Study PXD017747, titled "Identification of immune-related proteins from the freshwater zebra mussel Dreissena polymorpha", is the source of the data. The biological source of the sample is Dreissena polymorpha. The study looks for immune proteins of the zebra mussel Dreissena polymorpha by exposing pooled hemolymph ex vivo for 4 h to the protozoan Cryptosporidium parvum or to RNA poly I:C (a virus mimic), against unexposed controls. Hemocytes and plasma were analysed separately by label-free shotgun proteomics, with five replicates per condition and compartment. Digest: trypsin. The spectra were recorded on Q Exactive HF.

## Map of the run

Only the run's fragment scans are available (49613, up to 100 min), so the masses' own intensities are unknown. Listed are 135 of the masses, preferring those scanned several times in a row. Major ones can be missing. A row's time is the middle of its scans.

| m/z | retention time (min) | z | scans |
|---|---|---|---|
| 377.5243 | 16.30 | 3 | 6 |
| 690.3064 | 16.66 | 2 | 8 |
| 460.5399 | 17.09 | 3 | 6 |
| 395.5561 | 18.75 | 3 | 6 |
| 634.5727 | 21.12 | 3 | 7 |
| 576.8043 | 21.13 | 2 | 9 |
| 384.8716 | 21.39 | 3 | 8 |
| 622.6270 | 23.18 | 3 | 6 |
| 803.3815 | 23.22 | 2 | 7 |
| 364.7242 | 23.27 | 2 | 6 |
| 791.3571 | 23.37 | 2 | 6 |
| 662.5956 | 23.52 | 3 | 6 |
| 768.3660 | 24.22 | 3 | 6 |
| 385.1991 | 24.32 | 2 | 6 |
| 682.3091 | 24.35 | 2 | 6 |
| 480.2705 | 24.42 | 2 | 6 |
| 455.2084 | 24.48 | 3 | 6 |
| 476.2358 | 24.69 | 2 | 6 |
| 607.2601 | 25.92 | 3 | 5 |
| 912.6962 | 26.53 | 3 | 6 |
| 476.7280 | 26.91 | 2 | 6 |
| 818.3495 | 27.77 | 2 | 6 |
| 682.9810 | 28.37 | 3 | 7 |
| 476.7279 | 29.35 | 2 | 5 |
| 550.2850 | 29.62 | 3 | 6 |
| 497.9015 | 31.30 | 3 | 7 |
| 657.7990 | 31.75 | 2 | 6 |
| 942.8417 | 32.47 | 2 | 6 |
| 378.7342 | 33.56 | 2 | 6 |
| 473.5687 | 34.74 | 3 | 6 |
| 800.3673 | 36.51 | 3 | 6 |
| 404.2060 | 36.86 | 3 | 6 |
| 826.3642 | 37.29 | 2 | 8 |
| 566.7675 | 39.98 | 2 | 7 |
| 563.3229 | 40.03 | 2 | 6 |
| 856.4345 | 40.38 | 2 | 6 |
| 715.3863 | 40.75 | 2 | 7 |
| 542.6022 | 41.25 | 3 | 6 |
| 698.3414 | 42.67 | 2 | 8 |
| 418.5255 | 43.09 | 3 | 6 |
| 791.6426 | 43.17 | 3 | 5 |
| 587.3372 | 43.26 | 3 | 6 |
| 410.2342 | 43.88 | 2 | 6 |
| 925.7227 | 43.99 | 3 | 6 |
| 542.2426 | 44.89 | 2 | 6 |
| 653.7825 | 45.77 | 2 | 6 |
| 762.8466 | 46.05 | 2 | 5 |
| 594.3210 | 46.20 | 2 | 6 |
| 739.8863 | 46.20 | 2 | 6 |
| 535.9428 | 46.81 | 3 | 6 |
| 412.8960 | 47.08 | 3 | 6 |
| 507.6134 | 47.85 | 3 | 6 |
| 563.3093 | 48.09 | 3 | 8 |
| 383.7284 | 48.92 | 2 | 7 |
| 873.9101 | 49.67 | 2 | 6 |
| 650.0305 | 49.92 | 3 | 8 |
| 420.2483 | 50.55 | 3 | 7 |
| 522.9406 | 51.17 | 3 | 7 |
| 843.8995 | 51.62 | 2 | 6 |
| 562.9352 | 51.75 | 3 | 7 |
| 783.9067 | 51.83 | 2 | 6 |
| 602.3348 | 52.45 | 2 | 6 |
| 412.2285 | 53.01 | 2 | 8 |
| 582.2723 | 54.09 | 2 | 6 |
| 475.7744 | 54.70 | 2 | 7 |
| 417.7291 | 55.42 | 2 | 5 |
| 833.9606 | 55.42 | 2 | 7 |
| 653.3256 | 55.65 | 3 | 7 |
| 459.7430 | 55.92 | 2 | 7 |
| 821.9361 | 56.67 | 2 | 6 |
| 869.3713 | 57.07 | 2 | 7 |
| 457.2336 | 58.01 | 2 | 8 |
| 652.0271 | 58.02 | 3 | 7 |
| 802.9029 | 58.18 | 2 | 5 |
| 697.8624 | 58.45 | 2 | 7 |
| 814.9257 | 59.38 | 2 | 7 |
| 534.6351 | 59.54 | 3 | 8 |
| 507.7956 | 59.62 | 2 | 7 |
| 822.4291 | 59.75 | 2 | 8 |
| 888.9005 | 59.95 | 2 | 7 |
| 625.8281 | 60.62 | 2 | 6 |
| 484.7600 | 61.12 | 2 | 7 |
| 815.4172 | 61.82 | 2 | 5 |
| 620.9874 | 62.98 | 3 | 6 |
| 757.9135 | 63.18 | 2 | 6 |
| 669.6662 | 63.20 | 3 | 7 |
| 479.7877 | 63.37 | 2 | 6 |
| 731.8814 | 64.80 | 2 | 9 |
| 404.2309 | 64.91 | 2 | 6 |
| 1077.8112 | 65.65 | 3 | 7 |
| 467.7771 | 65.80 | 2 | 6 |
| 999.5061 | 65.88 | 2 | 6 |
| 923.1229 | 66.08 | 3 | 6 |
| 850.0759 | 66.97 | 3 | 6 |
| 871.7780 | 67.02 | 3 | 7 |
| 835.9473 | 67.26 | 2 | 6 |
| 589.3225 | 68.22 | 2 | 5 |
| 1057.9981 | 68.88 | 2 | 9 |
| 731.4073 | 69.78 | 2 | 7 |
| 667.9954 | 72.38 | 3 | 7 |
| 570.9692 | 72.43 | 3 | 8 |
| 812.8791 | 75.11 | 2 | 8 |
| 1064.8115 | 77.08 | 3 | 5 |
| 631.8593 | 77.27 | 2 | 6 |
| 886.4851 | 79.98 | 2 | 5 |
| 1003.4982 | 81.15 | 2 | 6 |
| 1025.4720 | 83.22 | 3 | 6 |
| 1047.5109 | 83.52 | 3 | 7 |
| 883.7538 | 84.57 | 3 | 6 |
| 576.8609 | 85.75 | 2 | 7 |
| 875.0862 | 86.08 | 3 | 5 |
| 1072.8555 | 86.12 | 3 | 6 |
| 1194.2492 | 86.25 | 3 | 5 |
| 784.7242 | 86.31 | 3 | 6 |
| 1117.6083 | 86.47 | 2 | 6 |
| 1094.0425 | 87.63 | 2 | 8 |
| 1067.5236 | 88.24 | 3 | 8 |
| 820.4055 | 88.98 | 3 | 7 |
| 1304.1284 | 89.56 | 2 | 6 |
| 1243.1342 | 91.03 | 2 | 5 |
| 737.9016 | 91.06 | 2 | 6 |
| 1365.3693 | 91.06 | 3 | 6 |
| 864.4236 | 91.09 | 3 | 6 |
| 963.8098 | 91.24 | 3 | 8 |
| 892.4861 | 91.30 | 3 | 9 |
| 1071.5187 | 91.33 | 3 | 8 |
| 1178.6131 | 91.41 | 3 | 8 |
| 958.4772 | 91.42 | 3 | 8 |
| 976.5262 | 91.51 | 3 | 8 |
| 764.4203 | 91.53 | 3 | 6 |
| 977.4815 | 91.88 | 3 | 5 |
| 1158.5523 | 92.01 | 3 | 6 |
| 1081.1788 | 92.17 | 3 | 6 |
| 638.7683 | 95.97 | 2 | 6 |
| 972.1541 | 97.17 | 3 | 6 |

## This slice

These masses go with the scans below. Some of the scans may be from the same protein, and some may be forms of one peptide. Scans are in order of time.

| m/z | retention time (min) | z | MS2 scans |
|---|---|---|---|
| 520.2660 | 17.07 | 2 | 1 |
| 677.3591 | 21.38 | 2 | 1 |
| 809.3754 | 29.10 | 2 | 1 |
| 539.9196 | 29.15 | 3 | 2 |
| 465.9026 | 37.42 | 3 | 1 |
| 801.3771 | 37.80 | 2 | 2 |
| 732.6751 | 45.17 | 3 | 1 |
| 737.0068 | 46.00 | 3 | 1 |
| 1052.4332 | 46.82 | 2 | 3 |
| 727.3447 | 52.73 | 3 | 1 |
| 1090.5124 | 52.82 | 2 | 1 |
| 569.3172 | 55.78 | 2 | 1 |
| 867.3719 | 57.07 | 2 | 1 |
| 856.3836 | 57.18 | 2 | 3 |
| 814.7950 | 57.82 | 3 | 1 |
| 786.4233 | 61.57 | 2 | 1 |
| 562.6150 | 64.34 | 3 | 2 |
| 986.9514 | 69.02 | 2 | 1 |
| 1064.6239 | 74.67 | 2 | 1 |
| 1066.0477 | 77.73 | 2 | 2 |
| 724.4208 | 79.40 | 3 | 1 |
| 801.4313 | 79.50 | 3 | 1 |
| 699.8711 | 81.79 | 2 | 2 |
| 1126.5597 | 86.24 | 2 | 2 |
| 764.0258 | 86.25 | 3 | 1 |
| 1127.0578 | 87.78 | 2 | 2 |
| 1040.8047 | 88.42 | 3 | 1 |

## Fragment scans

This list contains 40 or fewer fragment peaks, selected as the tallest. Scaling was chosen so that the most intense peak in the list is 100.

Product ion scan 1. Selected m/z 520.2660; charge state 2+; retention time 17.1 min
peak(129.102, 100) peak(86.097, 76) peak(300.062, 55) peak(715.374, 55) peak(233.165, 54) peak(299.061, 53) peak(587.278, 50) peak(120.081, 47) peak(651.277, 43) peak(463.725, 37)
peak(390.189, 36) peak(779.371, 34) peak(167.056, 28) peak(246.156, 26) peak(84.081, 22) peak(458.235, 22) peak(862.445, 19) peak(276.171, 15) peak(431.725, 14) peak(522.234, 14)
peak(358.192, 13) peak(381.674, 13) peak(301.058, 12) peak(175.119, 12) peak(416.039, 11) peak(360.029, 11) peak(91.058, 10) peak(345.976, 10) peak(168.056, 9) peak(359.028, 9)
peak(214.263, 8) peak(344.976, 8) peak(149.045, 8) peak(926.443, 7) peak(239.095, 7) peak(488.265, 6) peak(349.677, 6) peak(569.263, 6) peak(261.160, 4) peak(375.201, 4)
Fragment assignments: 175.119 = y1 +R | 246.156 = y2 +A | 375.201 = y3 +E | 522.234 = y4 +M[Oxidation] | 651.277 = y5 +E | 779.371 = y6 +K | 390.189 = y6^2 | 926.443 = y7 +F | 463.725 = y7^2 | 261.160 = b2 +IF | 458.235 = y4-CH4SO | 587.278 = y5-CH4SO | 715.374 = y6-CH4SO | 358.192 = y6-CH4SO^2 | 381.674 = y6-NH3^2 | 862.445 = y7-CH4SO | 431.725 = y7-CH4SO^2 | 233.165 = a2 | 488.265 = precursor-CH4SO^2 | 276.171 = int(FK) | 84.081 = immonium K-NH3 | 86.097 = immonium L/I | 120.081 = immonium F
Best match: IFKEM[Oxidation]EAR [0.99]
Protein: Uncharacterized protein (DPMN_187041, A0A9D4I8P9)

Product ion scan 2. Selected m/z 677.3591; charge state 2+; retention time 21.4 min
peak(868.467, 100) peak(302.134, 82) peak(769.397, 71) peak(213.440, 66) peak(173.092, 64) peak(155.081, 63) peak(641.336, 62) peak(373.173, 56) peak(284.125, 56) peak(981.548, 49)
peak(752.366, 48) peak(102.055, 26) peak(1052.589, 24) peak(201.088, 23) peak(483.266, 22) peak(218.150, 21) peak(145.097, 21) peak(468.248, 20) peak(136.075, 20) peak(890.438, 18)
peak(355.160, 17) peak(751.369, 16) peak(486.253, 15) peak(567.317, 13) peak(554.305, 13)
Fragment assignments: 868.467 = y8 | 981.548 = y9 +L | 1052.589 = y10 +A | 302.134 = b3 +DVS | 373.173 = b4 +A | 486.253 = b5 +L | 284.125 = b3-H2O | 355.160 = b4-H2O | 468.248 = b5-H2O
Best match: DVSALAGFGFQ[Deamidated]LK [0.55]
Protein: Uncharacterized protein (DPMN_187041, A0A9D4I8P9), if the peptide is right

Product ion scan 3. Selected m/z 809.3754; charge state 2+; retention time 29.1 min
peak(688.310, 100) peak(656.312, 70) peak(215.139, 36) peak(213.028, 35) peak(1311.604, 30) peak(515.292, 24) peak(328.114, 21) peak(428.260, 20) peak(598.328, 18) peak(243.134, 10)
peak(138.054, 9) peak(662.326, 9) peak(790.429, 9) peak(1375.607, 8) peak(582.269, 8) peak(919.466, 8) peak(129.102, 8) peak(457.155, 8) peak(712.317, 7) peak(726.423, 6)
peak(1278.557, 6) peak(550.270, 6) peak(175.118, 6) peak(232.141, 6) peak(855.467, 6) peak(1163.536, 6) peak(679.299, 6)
Fragment assignments: 175.118 = y1 +R | 232.141 = y2 +G | 428.260 = y4 +PV | 515.292 = y5 +S | 662.326 = y6 +M[Oxidation] | 790.429 = y7 +K | 919.466 = y8 +E | 1163.536 = y10 +DE | 582.269 = y10^2 | 1278.557 = y11 +D | 1375.607 = y12 +P | 688.310 = y12^2 | 243.134 = b2 +LE | 598.328 = y6-CH4SO | 726.423 = y7-CH4SO | 855.467 = y8-CH4SO | 550.270 = y10-CH4SO^2 | 656.312 = y12-CH4SO^2 | 679.299 = y12-H2O^2 | 215.139 = a2 | 328.114 = int(PDD) | 457.155 = int(EPDD)
Best match: LEPDDEEKM[Oxidation]SPVGR [0.99]
Protein: Uncharacterized protein (DPMN_187041, A0A9D4I8P9)

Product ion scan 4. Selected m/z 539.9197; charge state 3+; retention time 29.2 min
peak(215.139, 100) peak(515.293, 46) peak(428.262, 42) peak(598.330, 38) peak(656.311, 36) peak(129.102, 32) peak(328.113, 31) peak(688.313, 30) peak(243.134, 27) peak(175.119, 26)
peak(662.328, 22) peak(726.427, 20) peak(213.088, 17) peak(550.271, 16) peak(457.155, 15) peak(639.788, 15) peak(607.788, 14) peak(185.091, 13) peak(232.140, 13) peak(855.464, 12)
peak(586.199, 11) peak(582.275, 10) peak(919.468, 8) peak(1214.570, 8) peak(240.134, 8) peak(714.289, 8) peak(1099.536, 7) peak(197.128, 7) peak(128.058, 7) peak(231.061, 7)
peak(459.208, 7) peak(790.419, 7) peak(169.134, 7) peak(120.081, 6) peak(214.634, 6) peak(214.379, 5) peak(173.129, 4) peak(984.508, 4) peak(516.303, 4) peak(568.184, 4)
The same neutral mass as scan 3, in a different charge state and at about the same time. Shared peaks include that scan's y2, y4, y5, y6, y7, y8, y10^2 and y12^2.
Fragment assignments: 175.119 = y1 +R | 232.140 = y2 +G | 428.262 = y4 +PV | 214.634 = y4^2 | 515.293 = y5 +S | 662.328 = y6 +M[Oxidation] | 790.419 = y7 +K | 919.468 = y8 +E | 582.275 = y10^2 +DE | 639.788 = y11^2 +D | 688.313 = y12^2 +P | 459.208 = y12^3 | 243.134 = b2 +LE | 598.330 = y6-CH4SO | 726.427 = y7-CH4SO | 855.464 = y8-CH4SO | 984.508 = y9-CH4SO | 1099.536 = y10-CH4SO | 550.271 = y10-CH4SO^2 | 1214.570 = y11-CH4SO | 607.788 = y11-CH4SO^2 | 656.311 = y12-CH4SO^2 | 215.139 = a2 | 169.134 = int(PV-CO) | 185.091 = int(SP) | 197.128 = int(PV) | 213.088 = int(PD) | 231.061 = int(DD) | 328.113 = int(PDD) | 457.155 = int(EPDD) | 586.199 = int(PDDEE) | 714.289 = int(PDDEEK)
Best match: LEPDDEEKM[Oxidation]SPVGR [0.99]
Protein: Uncharacterized protein (DPMN_187041, A0A9D4I8P9)

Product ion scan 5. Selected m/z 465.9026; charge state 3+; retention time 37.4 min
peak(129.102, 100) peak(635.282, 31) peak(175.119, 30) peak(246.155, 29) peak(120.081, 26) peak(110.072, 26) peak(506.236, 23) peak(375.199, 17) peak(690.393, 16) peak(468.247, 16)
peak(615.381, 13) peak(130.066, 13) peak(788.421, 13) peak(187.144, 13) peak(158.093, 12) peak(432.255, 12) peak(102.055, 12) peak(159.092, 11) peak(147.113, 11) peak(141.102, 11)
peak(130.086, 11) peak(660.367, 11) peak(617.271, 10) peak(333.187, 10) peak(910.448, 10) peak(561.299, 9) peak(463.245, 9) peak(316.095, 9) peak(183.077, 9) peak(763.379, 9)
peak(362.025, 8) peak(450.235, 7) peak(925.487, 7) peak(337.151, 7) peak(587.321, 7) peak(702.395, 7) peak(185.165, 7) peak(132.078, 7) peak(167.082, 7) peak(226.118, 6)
Against scan 1, the neutral mass is about 356.17 Da heavier. The peaks in common include that scan's y1, y2 and y3.
Fragment assignments: 175.119 = y1 +R | 246.155 = y2 +A | 375.199 = y3 +E | 506.236 = y4 +M | 635.282 = y5 +E | 763.379 = y6 +K | 910.448 = y7 +F | 158.093 = y1-NH3 | 617.271 = y5-H2O | 468.247 = b4-H2O | 102.055 = a1 | 120.081 = immonium F
Best match: EDKIFKEMEAR [0.99]
Protein: Uncharacterized protein (DPMN_187041, A0A9D4I8P9)

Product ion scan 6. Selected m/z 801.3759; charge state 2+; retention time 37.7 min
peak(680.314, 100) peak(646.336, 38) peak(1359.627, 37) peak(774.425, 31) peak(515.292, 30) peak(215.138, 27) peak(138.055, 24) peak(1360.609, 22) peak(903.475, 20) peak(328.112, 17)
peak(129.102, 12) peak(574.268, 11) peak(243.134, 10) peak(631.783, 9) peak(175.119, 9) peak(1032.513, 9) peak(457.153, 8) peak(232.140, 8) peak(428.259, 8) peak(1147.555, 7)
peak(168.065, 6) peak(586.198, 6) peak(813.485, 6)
Compared with scan 3, the neutral mass is about 16.00 Da lighter. The peaks in common include that scan's b2, y1, y2, y4 and y5. Moved by the same mass, divided by the ion's charge: that scan's y6 to 646.336, y7 to 774.425, y8 to 903.475, y10 to 1147.555, y10^2 to 574.268.
Fragment assignments: 175.119 = y1 +R | 232.140 = y2 +G | 428.259 = y4 +PV | 515.292 = y5 +S | 646.336 = y6 +M | 774.425 = y7 +K | 903.475 = y8 +E | 1032.513 = y9 +E | 1147.555 = y10 +D | 574.268 = y10^2 | 631.783 = y11^2 +D | 1359.627 = y12 +P | 680.314 = y12^2 | 243.134 = b2 +LE | 215.138 = a2 | 328.112 = int(PDD) | 457.153 = int(EPDD) | 586.198 = int(PDDEE)
Best match: LEPDDEEKMSPVGR [0.99]
Protein: Uncharacterized protein (DPMN_187041, A0A9D4I8P9)

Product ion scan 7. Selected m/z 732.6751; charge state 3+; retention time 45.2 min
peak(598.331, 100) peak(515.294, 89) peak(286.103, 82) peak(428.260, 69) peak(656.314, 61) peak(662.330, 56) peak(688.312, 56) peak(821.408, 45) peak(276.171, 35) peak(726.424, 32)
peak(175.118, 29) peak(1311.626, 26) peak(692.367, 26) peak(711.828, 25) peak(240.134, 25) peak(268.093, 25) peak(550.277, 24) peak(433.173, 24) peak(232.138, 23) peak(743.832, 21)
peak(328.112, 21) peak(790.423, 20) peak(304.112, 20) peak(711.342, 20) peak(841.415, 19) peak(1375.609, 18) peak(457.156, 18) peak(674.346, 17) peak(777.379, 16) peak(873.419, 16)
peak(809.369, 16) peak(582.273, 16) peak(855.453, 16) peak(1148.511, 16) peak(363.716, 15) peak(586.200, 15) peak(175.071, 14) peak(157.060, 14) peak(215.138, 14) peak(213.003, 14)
Fragment assignments: no ion series assigned
Best match: unidentified

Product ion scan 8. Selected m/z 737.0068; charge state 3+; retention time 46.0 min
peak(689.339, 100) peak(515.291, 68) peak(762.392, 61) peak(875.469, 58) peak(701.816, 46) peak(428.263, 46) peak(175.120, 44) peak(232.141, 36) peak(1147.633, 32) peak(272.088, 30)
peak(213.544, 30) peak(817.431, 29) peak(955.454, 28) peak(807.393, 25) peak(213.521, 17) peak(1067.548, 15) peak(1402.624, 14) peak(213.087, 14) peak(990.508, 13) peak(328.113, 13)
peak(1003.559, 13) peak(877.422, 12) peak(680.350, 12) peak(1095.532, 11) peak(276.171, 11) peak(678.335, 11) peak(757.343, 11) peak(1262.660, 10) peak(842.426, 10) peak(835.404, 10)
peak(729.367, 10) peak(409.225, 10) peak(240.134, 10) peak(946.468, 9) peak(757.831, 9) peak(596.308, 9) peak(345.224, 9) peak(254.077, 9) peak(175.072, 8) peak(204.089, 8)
Fragment assignments: no ion series assigned
Best match: none found

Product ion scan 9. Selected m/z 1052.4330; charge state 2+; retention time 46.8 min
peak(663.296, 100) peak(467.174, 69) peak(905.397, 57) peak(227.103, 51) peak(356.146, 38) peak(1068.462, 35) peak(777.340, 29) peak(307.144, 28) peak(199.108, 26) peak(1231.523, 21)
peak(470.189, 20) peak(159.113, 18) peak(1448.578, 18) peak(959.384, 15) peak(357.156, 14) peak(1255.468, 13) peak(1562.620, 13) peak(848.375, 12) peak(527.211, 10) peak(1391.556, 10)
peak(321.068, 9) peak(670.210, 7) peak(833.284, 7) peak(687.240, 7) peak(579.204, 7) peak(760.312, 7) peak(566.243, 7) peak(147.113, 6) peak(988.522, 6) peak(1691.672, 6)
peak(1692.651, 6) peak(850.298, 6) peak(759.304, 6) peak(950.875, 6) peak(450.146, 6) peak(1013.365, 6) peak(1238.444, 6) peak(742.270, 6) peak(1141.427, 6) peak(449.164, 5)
Fragment assignments: 147.113 = y1 +K | 307.144 = y2 +C[Carbamidomethyl] | 467.174 = y3 +C[Carbamidomethyl] | 566.243 = y4 +V | 663.296 = y5 +P | 777.340 = y6 +N | 848.375 = y7 +A | 905.397 = y8 +G | 1068.462 = y9 +Y | 1231.523 = y10 +Y | 1391.556 = y11 +C[Carbamidomethyl] | 1448.578 = y12 +G | 1562.620 = y13 +N | 1691.672 = y14 +E | 959.384 = y16^2 +PE | 449.164 = y3-H2O | 450.146 = y3-NH3 | 760.312 = y6-NH3 | 950.875 = y16-NH3^2 | 159.113 = a2 | 199.108 = int(PE-CO) | 227.103 = int(PE) | 321.068 = int(C[Carbamidomethyl]C[Carbamidomethyl]) | 356.146 = int(PEE) | 470.189 = int(PEEN) | 527.211 = int(PEENG) | 687.240 = int(PEENGC[Carbamidomethyl])
Best match: SVPEENGC[Carbamidomethyl]YYGANPVC[Carbamidomethyl]C[Carbamidomethyl]K [0.99]
Protein: Uncharacterized protein (DPMN_187041, A0A9D4I8P9)

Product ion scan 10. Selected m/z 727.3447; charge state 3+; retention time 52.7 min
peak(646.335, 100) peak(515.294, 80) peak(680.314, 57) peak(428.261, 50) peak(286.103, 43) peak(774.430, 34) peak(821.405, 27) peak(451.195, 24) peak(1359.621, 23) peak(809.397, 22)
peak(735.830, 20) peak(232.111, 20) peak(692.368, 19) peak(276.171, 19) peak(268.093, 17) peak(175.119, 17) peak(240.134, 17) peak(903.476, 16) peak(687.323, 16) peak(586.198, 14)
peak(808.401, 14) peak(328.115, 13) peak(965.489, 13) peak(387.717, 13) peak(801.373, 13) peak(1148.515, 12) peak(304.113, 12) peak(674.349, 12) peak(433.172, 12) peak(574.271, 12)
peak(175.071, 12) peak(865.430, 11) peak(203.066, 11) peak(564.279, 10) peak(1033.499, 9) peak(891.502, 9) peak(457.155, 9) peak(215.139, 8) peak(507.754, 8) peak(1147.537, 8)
Fragment assignments: no ion series assigned
Best match: not identified

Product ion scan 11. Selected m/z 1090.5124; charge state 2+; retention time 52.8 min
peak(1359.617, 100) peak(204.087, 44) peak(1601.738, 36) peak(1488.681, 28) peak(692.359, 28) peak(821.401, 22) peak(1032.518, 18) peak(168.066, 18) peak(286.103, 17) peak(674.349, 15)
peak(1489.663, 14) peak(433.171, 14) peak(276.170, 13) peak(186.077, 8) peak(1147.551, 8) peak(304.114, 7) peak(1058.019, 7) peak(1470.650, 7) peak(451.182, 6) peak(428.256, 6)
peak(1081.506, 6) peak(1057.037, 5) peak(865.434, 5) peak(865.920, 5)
Fragment assignments: no ion series assigned
Best match: unassigned

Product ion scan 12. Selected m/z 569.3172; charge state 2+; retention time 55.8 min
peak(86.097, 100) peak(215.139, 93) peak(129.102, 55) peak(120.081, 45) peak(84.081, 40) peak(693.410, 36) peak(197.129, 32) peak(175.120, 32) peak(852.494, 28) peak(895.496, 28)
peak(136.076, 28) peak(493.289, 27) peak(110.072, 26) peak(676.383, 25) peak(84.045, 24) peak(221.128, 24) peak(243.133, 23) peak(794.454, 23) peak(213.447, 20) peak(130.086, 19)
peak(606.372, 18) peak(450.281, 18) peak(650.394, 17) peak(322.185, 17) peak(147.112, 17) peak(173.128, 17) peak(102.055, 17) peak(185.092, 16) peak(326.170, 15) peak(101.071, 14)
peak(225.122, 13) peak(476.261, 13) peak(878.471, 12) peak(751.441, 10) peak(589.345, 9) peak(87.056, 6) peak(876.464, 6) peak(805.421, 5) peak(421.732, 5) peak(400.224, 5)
Fragment assignments: 175.120 = y1 +R | 322.185 = y2 +F | 493.289 = y3 +K[Carbamyl] | 606.372 = y4 +I | 693.410 = y5 +S | 794.454 = y6 +T | 895.496 = y7 +T | 243.133 = b2 +EL | 476.261 = y3-NH3 | 589.345 = y4-NH3 | 676.383 = y5-NH3 | 878.471 = y7-NH3 | 225.122 = b2-H2O | 326.170 = b3-H2O | 102.055 = a1 | 215.139 = a2 | 84.045 = immonium E-H2O | 86.097 = immonium L/I | 120.081 = immonium F
Best match: ELTTSIK[Carbamyl]FR [0.90]
Protein: Uncharacterized protein (DPMN_187041, A0A9D4I8P9)

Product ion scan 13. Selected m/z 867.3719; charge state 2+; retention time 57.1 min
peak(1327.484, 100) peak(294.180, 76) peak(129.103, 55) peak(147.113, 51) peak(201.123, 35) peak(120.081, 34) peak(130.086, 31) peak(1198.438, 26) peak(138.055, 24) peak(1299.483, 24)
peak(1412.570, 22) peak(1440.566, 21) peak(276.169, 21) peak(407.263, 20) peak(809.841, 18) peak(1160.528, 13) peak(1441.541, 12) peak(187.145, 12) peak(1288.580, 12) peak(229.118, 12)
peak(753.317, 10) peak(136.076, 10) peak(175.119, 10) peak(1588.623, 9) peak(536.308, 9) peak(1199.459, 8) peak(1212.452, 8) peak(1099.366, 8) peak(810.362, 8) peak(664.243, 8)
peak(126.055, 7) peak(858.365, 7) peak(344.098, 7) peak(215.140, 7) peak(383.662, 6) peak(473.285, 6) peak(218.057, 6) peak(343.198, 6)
Fragment assignments: 147.113 = y1 +K | 294.180 = y2 +F | 407.263 = y3 +I | 536.308 = y4 +E | 1160.528 = y11 | 1288.580 = y13 +GA | 753.317 = y15^2 +GC[Carbamidomethyl] | 229.118 = b2 +DL | 1198.438 = b13 | 1327.484 = b14 +E | 1440.566 = b15 +I | 129.103 = y1-H2O | 130.086 = y1-NH3 | 276.169 = y2-H2O | 201.123 = a2 | 1299.483 = a14 | 1412.570 = a15 | 858.365 = precursor-H2O^2 | 218.057 = int(GC[Carbamidomethyl]) | 120.081 = immonium F
Best match: DLGC[Carbamidomethyl]GAGGGTNSEEIFK plus a sodium ion in place of a proton (+21.982 Da), site not determined [0.40]
Protein: Uncharacterized protein (DPMN_187041, A0A9D4I8P9), if the peptide is right

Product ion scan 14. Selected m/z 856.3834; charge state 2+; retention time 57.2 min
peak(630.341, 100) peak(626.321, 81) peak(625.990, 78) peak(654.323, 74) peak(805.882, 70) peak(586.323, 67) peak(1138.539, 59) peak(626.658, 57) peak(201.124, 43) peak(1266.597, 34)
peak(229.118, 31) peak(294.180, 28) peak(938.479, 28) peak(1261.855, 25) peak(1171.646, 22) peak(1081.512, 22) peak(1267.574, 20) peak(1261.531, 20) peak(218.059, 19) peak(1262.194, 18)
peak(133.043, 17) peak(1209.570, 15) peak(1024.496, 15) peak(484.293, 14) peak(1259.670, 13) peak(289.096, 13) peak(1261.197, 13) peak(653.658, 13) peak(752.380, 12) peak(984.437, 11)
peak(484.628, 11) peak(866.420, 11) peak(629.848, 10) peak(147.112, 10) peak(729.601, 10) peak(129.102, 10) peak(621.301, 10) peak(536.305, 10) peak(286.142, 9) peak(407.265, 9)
Fragment assignments: 147.112 = y1 +K | 294.180 = y2 +F | 407.265 = y3 +I | 536.305 = y4 +E | 752.380 = y6 +SE | 866.420 = y7 +N | 1024.496 = y9 +GT | 1081.512 = y10 +G | 1138.539 = y11 +G | 1209.570 = y12 +A | 1266.597 = y13 +G | 229.118 = b2 +DL | 286.142 = b3 +G | 129.102 = y1-H2O | 201.124 = a2 | 289.096 = int(C[Carbamidomethyl]GA) | 133.043 = immonium C(cam)
Best match: DLGC[Carbamidomethyl]GAGGGTNSEEIFK [0.99]
Protein: Uncharacterized protein (DPMN_187041, A0A9D4I8P9)

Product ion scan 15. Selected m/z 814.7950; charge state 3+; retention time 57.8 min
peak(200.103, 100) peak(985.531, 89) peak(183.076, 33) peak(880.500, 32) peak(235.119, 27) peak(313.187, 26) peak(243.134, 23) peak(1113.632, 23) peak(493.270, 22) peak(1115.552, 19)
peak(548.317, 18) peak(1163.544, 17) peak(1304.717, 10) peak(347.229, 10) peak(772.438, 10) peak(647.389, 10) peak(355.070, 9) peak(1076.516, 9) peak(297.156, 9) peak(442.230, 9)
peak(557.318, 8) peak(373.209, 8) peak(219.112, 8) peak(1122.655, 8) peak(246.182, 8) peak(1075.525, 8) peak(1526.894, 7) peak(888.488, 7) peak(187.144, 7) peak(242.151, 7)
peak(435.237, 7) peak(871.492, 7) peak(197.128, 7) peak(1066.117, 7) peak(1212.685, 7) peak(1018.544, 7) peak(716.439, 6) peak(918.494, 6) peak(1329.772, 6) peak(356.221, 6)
Fragment assignments: 246.182 = y2 +VK | 347.229 = y3 +T | 716.439 = y7 | 888.488 = y9 +GD | 985.531 = y10 +P | 493.270 = y10^2 | 1113.632 = y11 +K | 557.318 = y11^2 | 1212.685 = y12 +V | 880.500 = y17^2 | 200.103 = b2 +AQ | 313.187 = b3 +L | 442.230 = b4 +E | 1018.544 = b9 | 548.317 = y11-H2O^2 | 871.492 = y17-H2O^2 | 183.076 = b2-NH3 | 235.119 = int(PH) | 242.151 = int(QL) | 243.134 = int(LE) | 356.221 = int(LEL) | 435.237 = int(PHTV) | 647.389 = int(PHTVIV)
Best match: AQLELQPHTVIVKPGDAANLTVK [0.99]
Protein: Uncharacterized protein (DPMN_187041, A0A9D4I8P9)

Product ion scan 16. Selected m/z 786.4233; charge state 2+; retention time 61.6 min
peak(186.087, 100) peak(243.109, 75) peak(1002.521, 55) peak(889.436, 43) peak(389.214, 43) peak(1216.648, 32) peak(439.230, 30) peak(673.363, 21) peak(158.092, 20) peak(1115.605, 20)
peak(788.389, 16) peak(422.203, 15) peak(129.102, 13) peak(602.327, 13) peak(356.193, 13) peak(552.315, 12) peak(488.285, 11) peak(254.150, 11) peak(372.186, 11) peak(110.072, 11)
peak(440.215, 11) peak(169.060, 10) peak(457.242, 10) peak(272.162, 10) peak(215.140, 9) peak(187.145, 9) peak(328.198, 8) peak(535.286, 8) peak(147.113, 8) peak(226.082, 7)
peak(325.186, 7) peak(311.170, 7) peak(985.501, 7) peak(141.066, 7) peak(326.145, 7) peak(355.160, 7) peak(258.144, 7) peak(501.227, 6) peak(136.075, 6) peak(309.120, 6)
Fragment assignments: 147.113 = y1 +K | 788.389 = y7 | 889.436 = y8 +T | 1002.521 = y9 +L | 1115.605 = y10 +I | 1216.648 = y11 +T | 186.087 = b2 +NA | 243.109 = b3 +G | 356.193 = b4 +L | 457.242 = b5 +T | 129.102 = y1-H2O | 372.186 = y3-H2O | 985.501 = y9-NH3 | 169.060 = b2-NH3 | 226.082 = b3-NH3 | 439.230 = b5-H2O | 440.215 = b5-NH3 | 552.315 = b6-H2O | 158.092 = a2 | 328.198 = a4 | 187.145 = int(LT-CO) | 215.140 = int(LT) | 254.150 = int(GLT-H2O) | 272.162 = int(GLT)
Best match: NAGLTILTNANVD[Carbamidomethyl]AK [0.65]
Protein: Uncharacterized protein (DPMN_187041, A0A9D4I8P9), if the peptide is right

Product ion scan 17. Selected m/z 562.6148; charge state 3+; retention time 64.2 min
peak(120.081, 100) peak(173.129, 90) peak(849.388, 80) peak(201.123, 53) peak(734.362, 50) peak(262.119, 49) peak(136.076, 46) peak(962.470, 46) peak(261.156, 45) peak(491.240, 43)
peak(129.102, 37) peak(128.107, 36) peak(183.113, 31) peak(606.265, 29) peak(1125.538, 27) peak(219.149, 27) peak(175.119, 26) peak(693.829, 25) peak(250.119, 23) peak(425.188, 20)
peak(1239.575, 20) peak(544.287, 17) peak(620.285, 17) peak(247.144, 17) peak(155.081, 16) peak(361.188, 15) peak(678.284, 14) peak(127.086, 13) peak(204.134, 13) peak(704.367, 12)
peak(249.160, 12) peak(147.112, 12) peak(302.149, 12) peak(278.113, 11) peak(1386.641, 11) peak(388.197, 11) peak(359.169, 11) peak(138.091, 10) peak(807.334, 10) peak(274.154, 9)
Fragment assignments: 175.119 = y1 +R | 491.240 = y4 +MNA | 606.265 = y5 +D | 734.362 = y6 +K | 849.388 = y7 +N[Deamidated] | 962.470 = y8 +I | 1125.538 = y9 +Y | 1239.575 = y10 +N | 620.285 = y10^2 | 1386.641 = y11 +F | 693.829 = y11^2 | 201.123 = b2 +VT | 359.169 = y6-NH3^2 | 183.113 = b2-H2O | 173.129 = a2 | 219.149 = int(VF-CO) | 247.144 = int(VF) | 250.119 = int(NY-CO) | 262.119 = int(FN) | 278.113 = int(NY) | 361.188 = int(VFN) | 120.081 = immonium F | 136.076 = immonium Y
Best match: VTVFNYIN[Deamidated]KDMNAR [0.99]
Protein: Uncharacterized protein (DPMN_187041, A0A9D4I8P9)

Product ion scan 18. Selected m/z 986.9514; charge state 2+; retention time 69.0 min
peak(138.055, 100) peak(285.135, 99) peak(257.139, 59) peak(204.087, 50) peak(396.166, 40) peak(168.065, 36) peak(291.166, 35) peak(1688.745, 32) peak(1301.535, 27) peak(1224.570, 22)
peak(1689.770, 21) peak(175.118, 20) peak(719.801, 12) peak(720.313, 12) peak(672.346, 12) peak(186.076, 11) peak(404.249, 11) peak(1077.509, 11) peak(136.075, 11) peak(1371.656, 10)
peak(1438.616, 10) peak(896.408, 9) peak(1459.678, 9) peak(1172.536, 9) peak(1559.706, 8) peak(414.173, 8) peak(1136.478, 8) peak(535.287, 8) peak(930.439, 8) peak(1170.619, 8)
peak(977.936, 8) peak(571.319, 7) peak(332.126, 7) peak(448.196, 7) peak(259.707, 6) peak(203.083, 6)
Fragment assignments: 291.166 = y3 +SGK | 404.249 = y4 +I | 535.287 = y5 +M | 672.346 = y6 +H | 930.439 = y8 +EE | 1077.509 = y9 +F | 1224.570 = y10 +F | 1371.656 = y11 +F | 1559.706 = y13 +TS | 1688.745 = y14 +E | 285.135 = b2 +HF | 414.173 = b3 +E | 896.408 = b7 | 1301.535 = b10 +FEE | 1438.616 = b11 +H | 719.801 = b11^2 | 396.166 = b3-H2O | 257.139 = a2 | 977.936 = precursor-H2O^2
Best match: HFETSFFFEEHMISGK [0.99]
Protein: Uncharacterized protein (DPMN_187041, A0A9D4I8P9)

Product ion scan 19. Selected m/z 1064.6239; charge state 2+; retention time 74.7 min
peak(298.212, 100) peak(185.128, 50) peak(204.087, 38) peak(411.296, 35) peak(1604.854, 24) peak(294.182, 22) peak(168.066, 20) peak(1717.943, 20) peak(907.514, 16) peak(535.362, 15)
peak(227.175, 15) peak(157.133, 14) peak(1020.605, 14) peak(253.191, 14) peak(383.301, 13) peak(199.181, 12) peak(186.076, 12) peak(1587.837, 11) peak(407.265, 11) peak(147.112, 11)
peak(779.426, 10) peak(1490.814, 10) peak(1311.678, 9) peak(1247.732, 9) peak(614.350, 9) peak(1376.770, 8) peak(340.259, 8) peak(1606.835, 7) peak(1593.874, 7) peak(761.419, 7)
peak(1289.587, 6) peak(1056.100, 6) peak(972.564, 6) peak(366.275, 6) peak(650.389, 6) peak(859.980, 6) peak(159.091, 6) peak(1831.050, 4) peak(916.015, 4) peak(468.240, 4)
Fragment assignments: 147.112 = y1 +K | 294.182 = y2 +F | 407.265 = y3 +I | 535.362 = y4 +K | 650.389 = y5 +D | 779.426 = y6 +E | 907.514 = y7 +K | 1020.605 = y8 +L | 1247.732 = y10 +NI | 1376.770 = y11 +E | 1490.814 = y12 +N | 1604.854 = y13 +N | 1717.943 = y14 +L | 1831.050 = y15 +L | 916.015 = y15^2 | 972.564 = y16^2 +L | 185.128 = b2 +AL | 298.212 = b3 +L | 411.296 = b4 +L | 1593.874 = b14 | 761.419 = y6-H2O | 1587.837 = y13-NH3 | 157.133 = a2 | 383.301 = a4 | 1056.100 = precursor-NH3^2 | 199.181 = int(LL-CO) | 227.175 = int(LL) | 340.259 = int(LLL)
Best match: ALLLLNNENILKEDKIFK [0.99]
Protein: Uncharacterized protein (DPMN_187041, A0A9D4I8P9)

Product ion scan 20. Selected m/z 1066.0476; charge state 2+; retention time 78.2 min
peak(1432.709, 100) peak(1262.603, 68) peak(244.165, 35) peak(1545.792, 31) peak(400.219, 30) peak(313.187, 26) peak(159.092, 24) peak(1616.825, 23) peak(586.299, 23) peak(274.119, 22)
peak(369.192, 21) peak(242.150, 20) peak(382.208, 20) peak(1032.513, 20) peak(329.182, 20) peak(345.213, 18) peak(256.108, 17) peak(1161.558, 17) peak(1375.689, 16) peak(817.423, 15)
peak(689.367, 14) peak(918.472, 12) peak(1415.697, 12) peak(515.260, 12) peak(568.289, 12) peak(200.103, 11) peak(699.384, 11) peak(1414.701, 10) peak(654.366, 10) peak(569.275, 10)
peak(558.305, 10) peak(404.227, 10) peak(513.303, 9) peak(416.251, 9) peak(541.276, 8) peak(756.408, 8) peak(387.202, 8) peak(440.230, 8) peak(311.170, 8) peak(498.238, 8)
Fragment assignments: 244.165 = y2 +PK | 345.213 = y3 +T | 416.251 = y4 +A | 689.367 = y6 +C[Carbamidomethyl]I | 817.423 = y8 +GA | 918.472 = y9 +T | 1032.513 = y10 +N | 1161.558 = y11 +E | 1262.603 = y12 +T | 1375.689 = y13 +I | 1432.709 = y14 +G | 1545.792 = y15 +I | 1616.825 = y16 +A | 274.119 = b2 +WS | 387.202 = b3 +I | 515.260 = b4 +Q | 586.299 = b5 +A | 699.384 = b6 +I | 756.408 = b7 +G | 1414.701 = y14-H2O | 256.108 = b2-H2O | 369.192 = b3-H2O | 498.238 = b4-NH3 | 568.289 = b5-H2O | 569.275 = b5-NH3 | 558.305 = a5 | 200.103 = int(QA) | 242.150 = int(IQ) | 311.170 = int(SIQ-H2O) | 313.187 = int(IQA) | 329.182 = int(SIQ) | 400.219 = int(SIQA) | 159.092 = immonium W | 1415.697 = y14-H2O iso1
Best match: WSIQAIGITENTGAC[Carbamidomethyl]IATPK [0.50] / WSLQAIGITENTGAC[Carbamidomethyl]IATPK [0.50]
Protein: Uncharacterized protein (DPMN_187041, A0A9D4I8P9)

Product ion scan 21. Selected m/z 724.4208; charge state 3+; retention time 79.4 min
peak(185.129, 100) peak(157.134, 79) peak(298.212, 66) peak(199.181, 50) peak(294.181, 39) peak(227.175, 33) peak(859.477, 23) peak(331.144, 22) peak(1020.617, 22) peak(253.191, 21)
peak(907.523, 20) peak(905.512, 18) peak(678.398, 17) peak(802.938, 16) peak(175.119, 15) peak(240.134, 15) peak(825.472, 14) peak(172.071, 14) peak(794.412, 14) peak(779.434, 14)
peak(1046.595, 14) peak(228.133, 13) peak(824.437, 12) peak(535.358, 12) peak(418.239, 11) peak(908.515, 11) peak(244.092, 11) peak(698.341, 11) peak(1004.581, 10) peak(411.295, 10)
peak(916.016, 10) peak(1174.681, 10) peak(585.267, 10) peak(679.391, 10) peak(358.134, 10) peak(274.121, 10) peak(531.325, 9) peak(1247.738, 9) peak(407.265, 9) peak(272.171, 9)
Fragment assignments: no ion series assigned
Best match: no reliable match

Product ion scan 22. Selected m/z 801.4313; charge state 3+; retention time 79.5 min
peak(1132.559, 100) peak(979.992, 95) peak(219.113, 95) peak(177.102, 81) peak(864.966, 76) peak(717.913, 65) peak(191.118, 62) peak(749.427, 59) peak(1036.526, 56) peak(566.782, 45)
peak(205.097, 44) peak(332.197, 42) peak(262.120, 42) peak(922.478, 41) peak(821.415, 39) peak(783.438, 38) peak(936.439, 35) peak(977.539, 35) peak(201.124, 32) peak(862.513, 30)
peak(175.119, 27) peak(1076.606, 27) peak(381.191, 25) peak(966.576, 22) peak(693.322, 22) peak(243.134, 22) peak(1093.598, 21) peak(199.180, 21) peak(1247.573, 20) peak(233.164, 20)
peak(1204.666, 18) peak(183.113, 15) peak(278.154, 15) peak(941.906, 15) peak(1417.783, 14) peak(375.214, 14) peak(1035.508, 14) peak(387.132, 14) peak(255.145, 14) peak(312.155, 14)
Fragment assignments: 175.119 = y1 +R | 749.427 = y6 | 375.214 = y6^2 | 862.513 = y7 +L | 977.539 = y8 +D | 1076.606 = y9 +V | 1204.666 = y10 +Q | 201.124 = a2
Best match: EVSAFKEFFIQVDLPYKVSR [0.90]
Protein: Uncharacterized protein (DPMN_187041, A0A9D4I8P9)
Likely interfering peptide: GFGFIEFDDEDPVDKC[Carbamidomethyl]NLMR, 3+, precursor 802.03. Ions: 205.097 = b2 | 262.120 = b3 | 821.415 = y6 | 936.439 = y7 | 1035.508 = y8 | 1132.559 = y9

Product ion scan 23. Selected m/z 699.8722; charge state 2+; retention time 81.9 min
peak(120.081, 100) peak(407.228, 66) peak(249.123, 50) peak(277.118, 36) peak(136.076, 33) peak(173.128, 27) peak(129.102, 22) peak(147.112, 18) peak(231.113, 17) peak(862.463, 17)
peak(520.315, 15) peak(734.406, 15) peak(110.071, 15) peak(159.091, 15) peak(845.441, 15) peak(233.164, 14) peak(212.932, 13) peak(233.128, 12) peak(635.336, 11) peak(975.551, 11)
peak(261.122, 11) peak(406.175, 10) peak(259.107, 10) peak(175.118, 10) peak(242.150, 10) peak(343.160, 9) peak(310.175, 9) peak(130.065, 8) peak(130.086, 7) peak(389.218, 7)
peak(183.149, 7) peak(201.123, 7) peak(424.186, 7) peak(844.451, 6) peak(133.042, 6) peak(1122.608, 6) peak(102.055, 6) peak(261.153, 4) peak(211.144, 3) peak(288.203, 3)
Fragment assignments: 147.112 = y1 +K | 310.175 = y2 +Y | 407.228 = y3 +P | 520.315 = y4 +L | 635.336 = y5 +D | 734.406 = y6 +V | 862.463 = y7 +Q | 975.551 = y8 +I | 1122.608 = y9 +F | 277.118 = b2 +EF | 424.186 = b3 +F | 129.102 = y1-H2O | 130.086 = y1-NH3 | 389.218 = y3-H2O | 844.451 = y7-H2O | 845.441 = y7-NH3 | 259.107 = b2-H2O | 406.175 = b3-H2O | 102.055 = a1 | 249.123 = a2 | 183.149 = int(LP-CO) | 211.144 = int(LP) | 233.128 = int(PY-CO) | 242.150 = int(IQ) | 261.122 = int(PY) | 343.160 = int(QVD) | 120.081 = immonium F | 136.076 = immonium Y
Best match: EFFIQVDLPYK [0.99]
Protein: Uncharacterized protein (DPMN_187041, A0A9D4I8P9)

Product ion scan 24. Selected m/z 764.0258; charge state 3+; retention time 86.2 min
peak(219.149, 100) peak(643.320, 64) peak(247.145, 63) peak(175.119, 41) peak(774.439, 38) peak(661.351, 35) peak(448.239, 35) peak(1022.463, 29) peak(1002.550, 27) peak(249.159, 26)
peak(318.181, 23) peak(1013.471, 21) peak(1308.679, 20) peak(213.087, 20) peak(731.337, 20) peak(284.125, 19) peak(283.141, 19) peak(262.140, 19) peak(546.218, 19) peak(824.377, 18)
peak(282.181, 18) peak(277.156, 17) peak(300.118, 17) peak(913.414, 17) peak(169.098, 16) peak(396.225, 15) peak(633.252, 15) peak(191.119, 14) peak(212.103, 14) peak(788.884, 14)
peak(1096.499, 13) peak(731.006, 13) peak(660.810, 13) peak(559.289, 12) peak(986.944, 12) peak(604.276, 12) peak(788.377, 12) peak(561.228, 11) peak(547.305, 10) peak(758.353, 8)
Fragment assignments: 175.119 = y1 +R | 643.320 = y5 | 913.414 = y15^2 | 986.944 = y16^2 +F | 1022.463 = y17^2 +A | 731.006 = y18^3 +F | 247.145 = b2 +VF | 318.181 = b3 +A | 1013.471 = y17-H2O^2 | 219.149 = a2 | 758.353 = precursor-NH3^3 | 731.337 = y18^3 iso1
Best match: VFAFYVNNNQLIADSSFFR plus a calcium ion in place of two protons (+37.947 Da), site not determined [0.40]
Protein: Uncharacterized protein (DPMN_187041, A0A9D4I8P9), if the peptide is right

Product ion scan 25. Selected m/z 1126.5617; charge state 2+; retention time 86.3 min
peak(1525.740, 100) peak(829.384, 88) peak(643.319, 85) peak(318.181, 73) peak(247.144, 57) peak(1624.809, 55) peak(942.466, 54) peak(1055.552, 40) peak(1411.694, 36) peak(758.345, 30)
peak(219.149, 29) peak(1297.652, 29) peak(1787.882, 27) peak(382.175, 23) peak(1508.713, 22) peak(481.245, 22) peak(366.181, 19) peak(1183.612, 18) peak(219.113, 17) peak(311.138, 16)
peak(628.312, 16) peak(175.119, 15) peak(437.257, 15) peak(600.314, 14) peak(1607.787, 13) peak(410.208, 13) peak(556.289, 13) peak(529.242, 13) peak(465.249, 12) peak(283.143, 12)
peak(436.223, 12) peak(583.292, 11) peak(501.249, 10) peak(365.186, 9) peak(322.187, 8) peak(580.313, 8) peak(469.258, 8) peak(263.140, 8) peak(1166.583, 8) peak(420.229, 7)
Fragment assignments: 175.119 = y1 +R | 322.187 = y2 +F | 469.258 = y3 +F | 556.289 = y4 +S | 643.319 = y5 +S | 758.345 = y6 +D | 829.384 = y7 +A | 942.466 = y8 +I | 1055.552 = y9 +L | 1183.612 = y10 +Q | 1297.652 = y11 +N | 1411.694 = y12 +N | 1525.740 = y13 +N | 1624.809 = y14 +V | 1787.882 = y15 +Y | 247.144 = b2 +VF | 318.181 = b3 +A | 465.249 = b4 +F | 628.312 = b5 +Y | 1166.583 = y10-NH3 | 1508.713 = y13-NH3 | 1607.787 = y14-NH3 | 219.149 = a2 | 437.257 = a4 | 600.314 = a5 | 219.113 = int(FA) | 263.140 = int(YV) | 283.143 = int(FY-CO) | 311.138 = int(FY) | 366.181 = int(FAF) | 382.175 = int(AFY) | 410.208 = int(FYV) | 481.245 = int(AFYV) | 529.242 = int(FAFY)
Best match: VFAFYVNNNQLIADSSFFR [0.99]
Protein: Uncharacterized protein (DPMN_187041, A0A9D4I8P9)

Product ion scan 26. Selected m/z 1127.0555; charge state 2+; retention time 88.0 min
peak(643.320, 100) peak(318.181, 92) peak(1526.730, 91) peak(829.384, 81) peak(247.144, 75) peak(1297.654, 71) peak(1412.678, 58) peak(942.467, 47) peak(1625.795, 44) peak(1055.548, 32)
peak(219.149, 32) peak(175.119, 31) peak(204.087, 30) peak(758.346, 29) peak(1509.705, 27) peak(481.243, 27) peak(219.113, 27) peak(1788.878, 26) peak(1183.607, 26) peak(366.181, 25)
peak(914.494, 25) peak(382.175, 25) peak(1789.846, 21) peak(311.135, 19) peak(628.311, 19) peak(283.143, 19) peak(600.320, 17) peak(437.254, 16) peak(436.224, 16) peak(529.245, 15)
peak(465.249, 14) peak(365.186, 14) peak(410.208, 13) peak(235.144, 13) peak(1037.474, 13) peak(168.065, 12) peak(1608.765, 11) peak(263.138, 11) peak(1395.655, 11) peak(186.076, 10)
Relative to scan 25, this peptide measures about 0.99 Da heavier. Shared peaks include scan 25's y1, y5, y6, y7, y8, y9, y10 and y11. Moved by the same mass: scan 25's y12 to 1412.678, y13 to 1526.730, y14 to 1625.795.
Fragment assignments: 175.119 = y1 +R | 643.320 = y5 | 758.346 = y6 +D | 829.384 = y7 +A | 942.467 = y8 +I | 1055.548 = y9 +L | 1183.607 = y10 +Q | 1297.654 = y11 +N | 1412.678 = y12 +N[Deamidated] | 1526.730 = y13 +N | 1625.795 = y14 +V | 247.144 = b2 +VF | 318.181 = b3 +A | 465.249 = b4 +F | 628.311 = b5 +Y | 1395.655 = y12-NH3 | 1509.705 = y13-NH3 | 1608.765 = y14-NH3 | 219.149 = a2 | 437.254 = a4 | 600.320 = a5 | 219.113 = int(FA) | 235.144 = int(YV-CO) | 263.138 = int(YV) | 366.181 = int(FAF) | 382.175 = int(AFY) | 410.208 = int(FYV) | 481.243 = int(AFYV) | 529.245 = int(FAFY)
Best match: VFAFYVNN[Deamidated]NQLIADSSFFR [0.95]
Protein: Uncharacterized protein (DPMN_187041, A0A9D4I8P9)

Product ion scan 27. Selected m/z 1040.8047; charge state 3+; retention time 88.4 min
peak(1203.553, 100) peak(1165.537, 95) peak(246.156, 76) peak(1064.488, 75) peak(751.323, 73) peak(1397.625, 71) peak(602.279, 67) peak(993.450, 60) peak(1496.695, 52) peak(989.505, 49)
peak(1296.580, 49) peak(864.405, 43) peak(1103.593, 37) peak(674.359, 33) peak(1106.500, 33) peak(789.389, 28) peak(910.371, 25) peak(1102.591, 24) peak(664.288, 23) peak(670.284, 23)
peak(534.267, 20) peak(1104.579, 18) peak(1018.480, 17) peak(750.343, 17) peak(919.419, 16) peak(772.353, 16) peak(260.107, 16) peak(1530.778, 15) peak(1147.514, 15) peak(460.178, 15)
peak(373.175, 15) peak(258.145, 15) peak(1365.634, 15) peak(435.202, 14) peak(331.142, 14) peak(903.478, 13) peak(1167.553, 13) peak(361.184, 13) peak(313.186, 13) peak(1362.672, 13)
Fragment assignments: 246.156 = y2 +AR | 361.184 = y3 +D | 664.288 = y6 +TSD | 751.323 = y7 +S | 864.405 = y8 +L | 993.450 = y9 +E | 1064.488 = y10 +A | 1296.580 = y12 +MT | 1397.625 = y13 +T | 1496.695 = y14 +V | 1018.480 = b9 | 1365.634 = b12 +FEA | 1147.514 = y11-H2O | 313.186 = int(PSK) | 331.142 = int(AC[Carbamidomethyl]V)
Best match: VPSKC[Carbamidomethyl]PMAFFEAC[Carbamidomethyl]VVTMTAELSTSDDAR [0.90]
Protein: Uncharacterized protein (DPMN_187041, A0A9D4I8P9)
Likely interfering peptide: MGAEAVLALMDATPDTPAC[Carbamidomethyl]VISLDGNQTVR, 3+, precursor 1039.51. Ions: 260.107 = b3 | 674.359 = y6 | 789.389 = y7 | 989.505 = y9 | 1102.591 = y10

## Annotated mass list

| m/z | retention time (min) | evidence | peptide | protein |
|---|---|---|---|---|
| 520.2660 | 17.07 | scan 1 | IFKEM[Oxidation]EAR | Uncharacterized protein (A0A9D4I8P9) |
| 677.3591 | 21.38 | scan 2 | DVSALAGFGFQ[Deamidated]LK (uncertain) | Uncharacterized protein (A0A9D4I8P9), if the peptide is right |
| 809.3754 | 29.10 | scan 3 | LEPDDEEKM[Oxidation]SPVGR | Uncharacterized protein (A0A9D4I8P9) |
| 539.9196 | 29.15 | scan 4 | LEPDDEEKM[Oxidation]SPVGR | Uncharacterized protein (A0A9D4I8P9) |
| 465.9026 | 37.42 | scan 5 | EDKIFKEMEAR | Uncharacterized protein (A0A9D4I8P9) |
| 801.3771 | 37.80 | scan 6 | LEPDDEEKMSPVGR | Uncharacterized protein (A0A9D4I8P9) |
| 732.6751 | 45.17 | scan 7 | not assigned | - |
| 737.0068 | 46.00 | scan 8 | not assigned | - |
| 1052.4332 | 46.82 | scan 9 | SVPEENGC[Carbamidomethyl]YYGANPVC[Carbamidomethyl]C[Carbamidomethyl]K | Uncharacterized protein (A0A9D4I8P9) |
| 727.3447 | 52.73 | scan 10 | not assigned | - |
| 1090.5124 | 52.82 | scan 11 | not assigned | - |
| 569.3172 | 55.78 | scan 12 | ELTTSIK[Carbamyl]FR | Uncharacterized protein (A0A9D4I8P9) |
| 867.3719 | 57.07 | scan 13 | DLGC[Carbamidomethyl]GAGGGTNSEEIFK + a sodium ion in place of a proton (+21.982 Da) (site open) (only a guess) | Uncharacterized protein (A0A9D4I8P9), if the peptide is right |
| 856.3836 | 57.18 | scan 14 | DLGC[Carbamidomethyl]GAGGGTNSEEIFK | Uncharacterized protein (A0A9D4I8P9) |
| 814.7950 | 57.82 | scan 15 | AQLELQPHTVIVKPGDAANLTVK | Uncharacterized protein (A0A9D4I8P9) |
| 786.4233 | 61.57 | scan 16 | NAGLTILTNANVD[Carbamidomethyl]AK (uncertain) | Uncharacterized protein (A0A9D4I8P9), if the peptide is right |
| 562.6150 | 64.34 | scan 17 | VTVFNYIN[Deamidated]KDMNAR | Uncharacterized protein (A0A9D4I8P9) |
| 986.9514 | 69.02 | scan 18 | HFETSFFFEEHMISGK | Uncharacterized protein (A0A9D4I8P9) |
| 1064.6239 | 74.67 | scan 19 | ALLLLNNENILKEDKIFK | Uncharacterized protein (A0A9D4I8P9) |
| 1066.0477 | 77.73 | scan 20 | WSIQAIGITENTGAC[Carbamidomethyl]IATPK (I or L uncertain) | Uncharacterized protein (A0A9D4I8P9) |
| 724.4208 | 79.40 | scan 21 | not assigned | - |
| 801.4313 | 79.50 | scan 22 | EVSAFKEFFIQVDLPYKVSR | Uncharacterized protein (A0A9D4I8P9) |
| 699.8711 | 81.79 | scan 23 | EFFIQVDLPYK | Uncharacterized protein (A0A9D4I8P9) |
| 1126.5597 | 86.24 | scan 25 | VFAFYVNNNQLIADSSFFR | Uncharacterized protein (A0A9D4I8P9) |
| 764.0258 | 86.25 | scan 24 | VFAFYVNNNQLIADSSFFR plus a calcium ion in place of two protons (+37.947 Da), site not determined (only a guess) | Uncharacterized protein (A0A9D4I8P9), if the peptide is right |
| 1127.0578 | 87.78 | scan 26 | VFAFYVNN[Deamidated]NQLIADSSFFR | Uncharacterized protein (A0A9D4I8P9) |
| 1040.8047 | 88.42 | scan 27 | VPSKC[Carbamidomethyl]PMAFFEAC[Carbamidomethyl]VVTMTAELSTSDDAR | Uncharacterized protein (A0A9D4I8P9) |

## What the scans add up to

- Scans 1, 3, 4, 5, 6, 9, 12, 14, 15, 17, 18, 19, 20, 22, 23, 25, 26 and 27: 15 peptides of Uncharacterized protein (DPMN_187041, A0A9D4I8P9). These scans cover residues 504-536, 543-565, 580-619, 652-669, 718-745, 775-799, 805-844 and 852-865 of its 896 residues. Scans 2, 13, 16 and 24 may belong here too.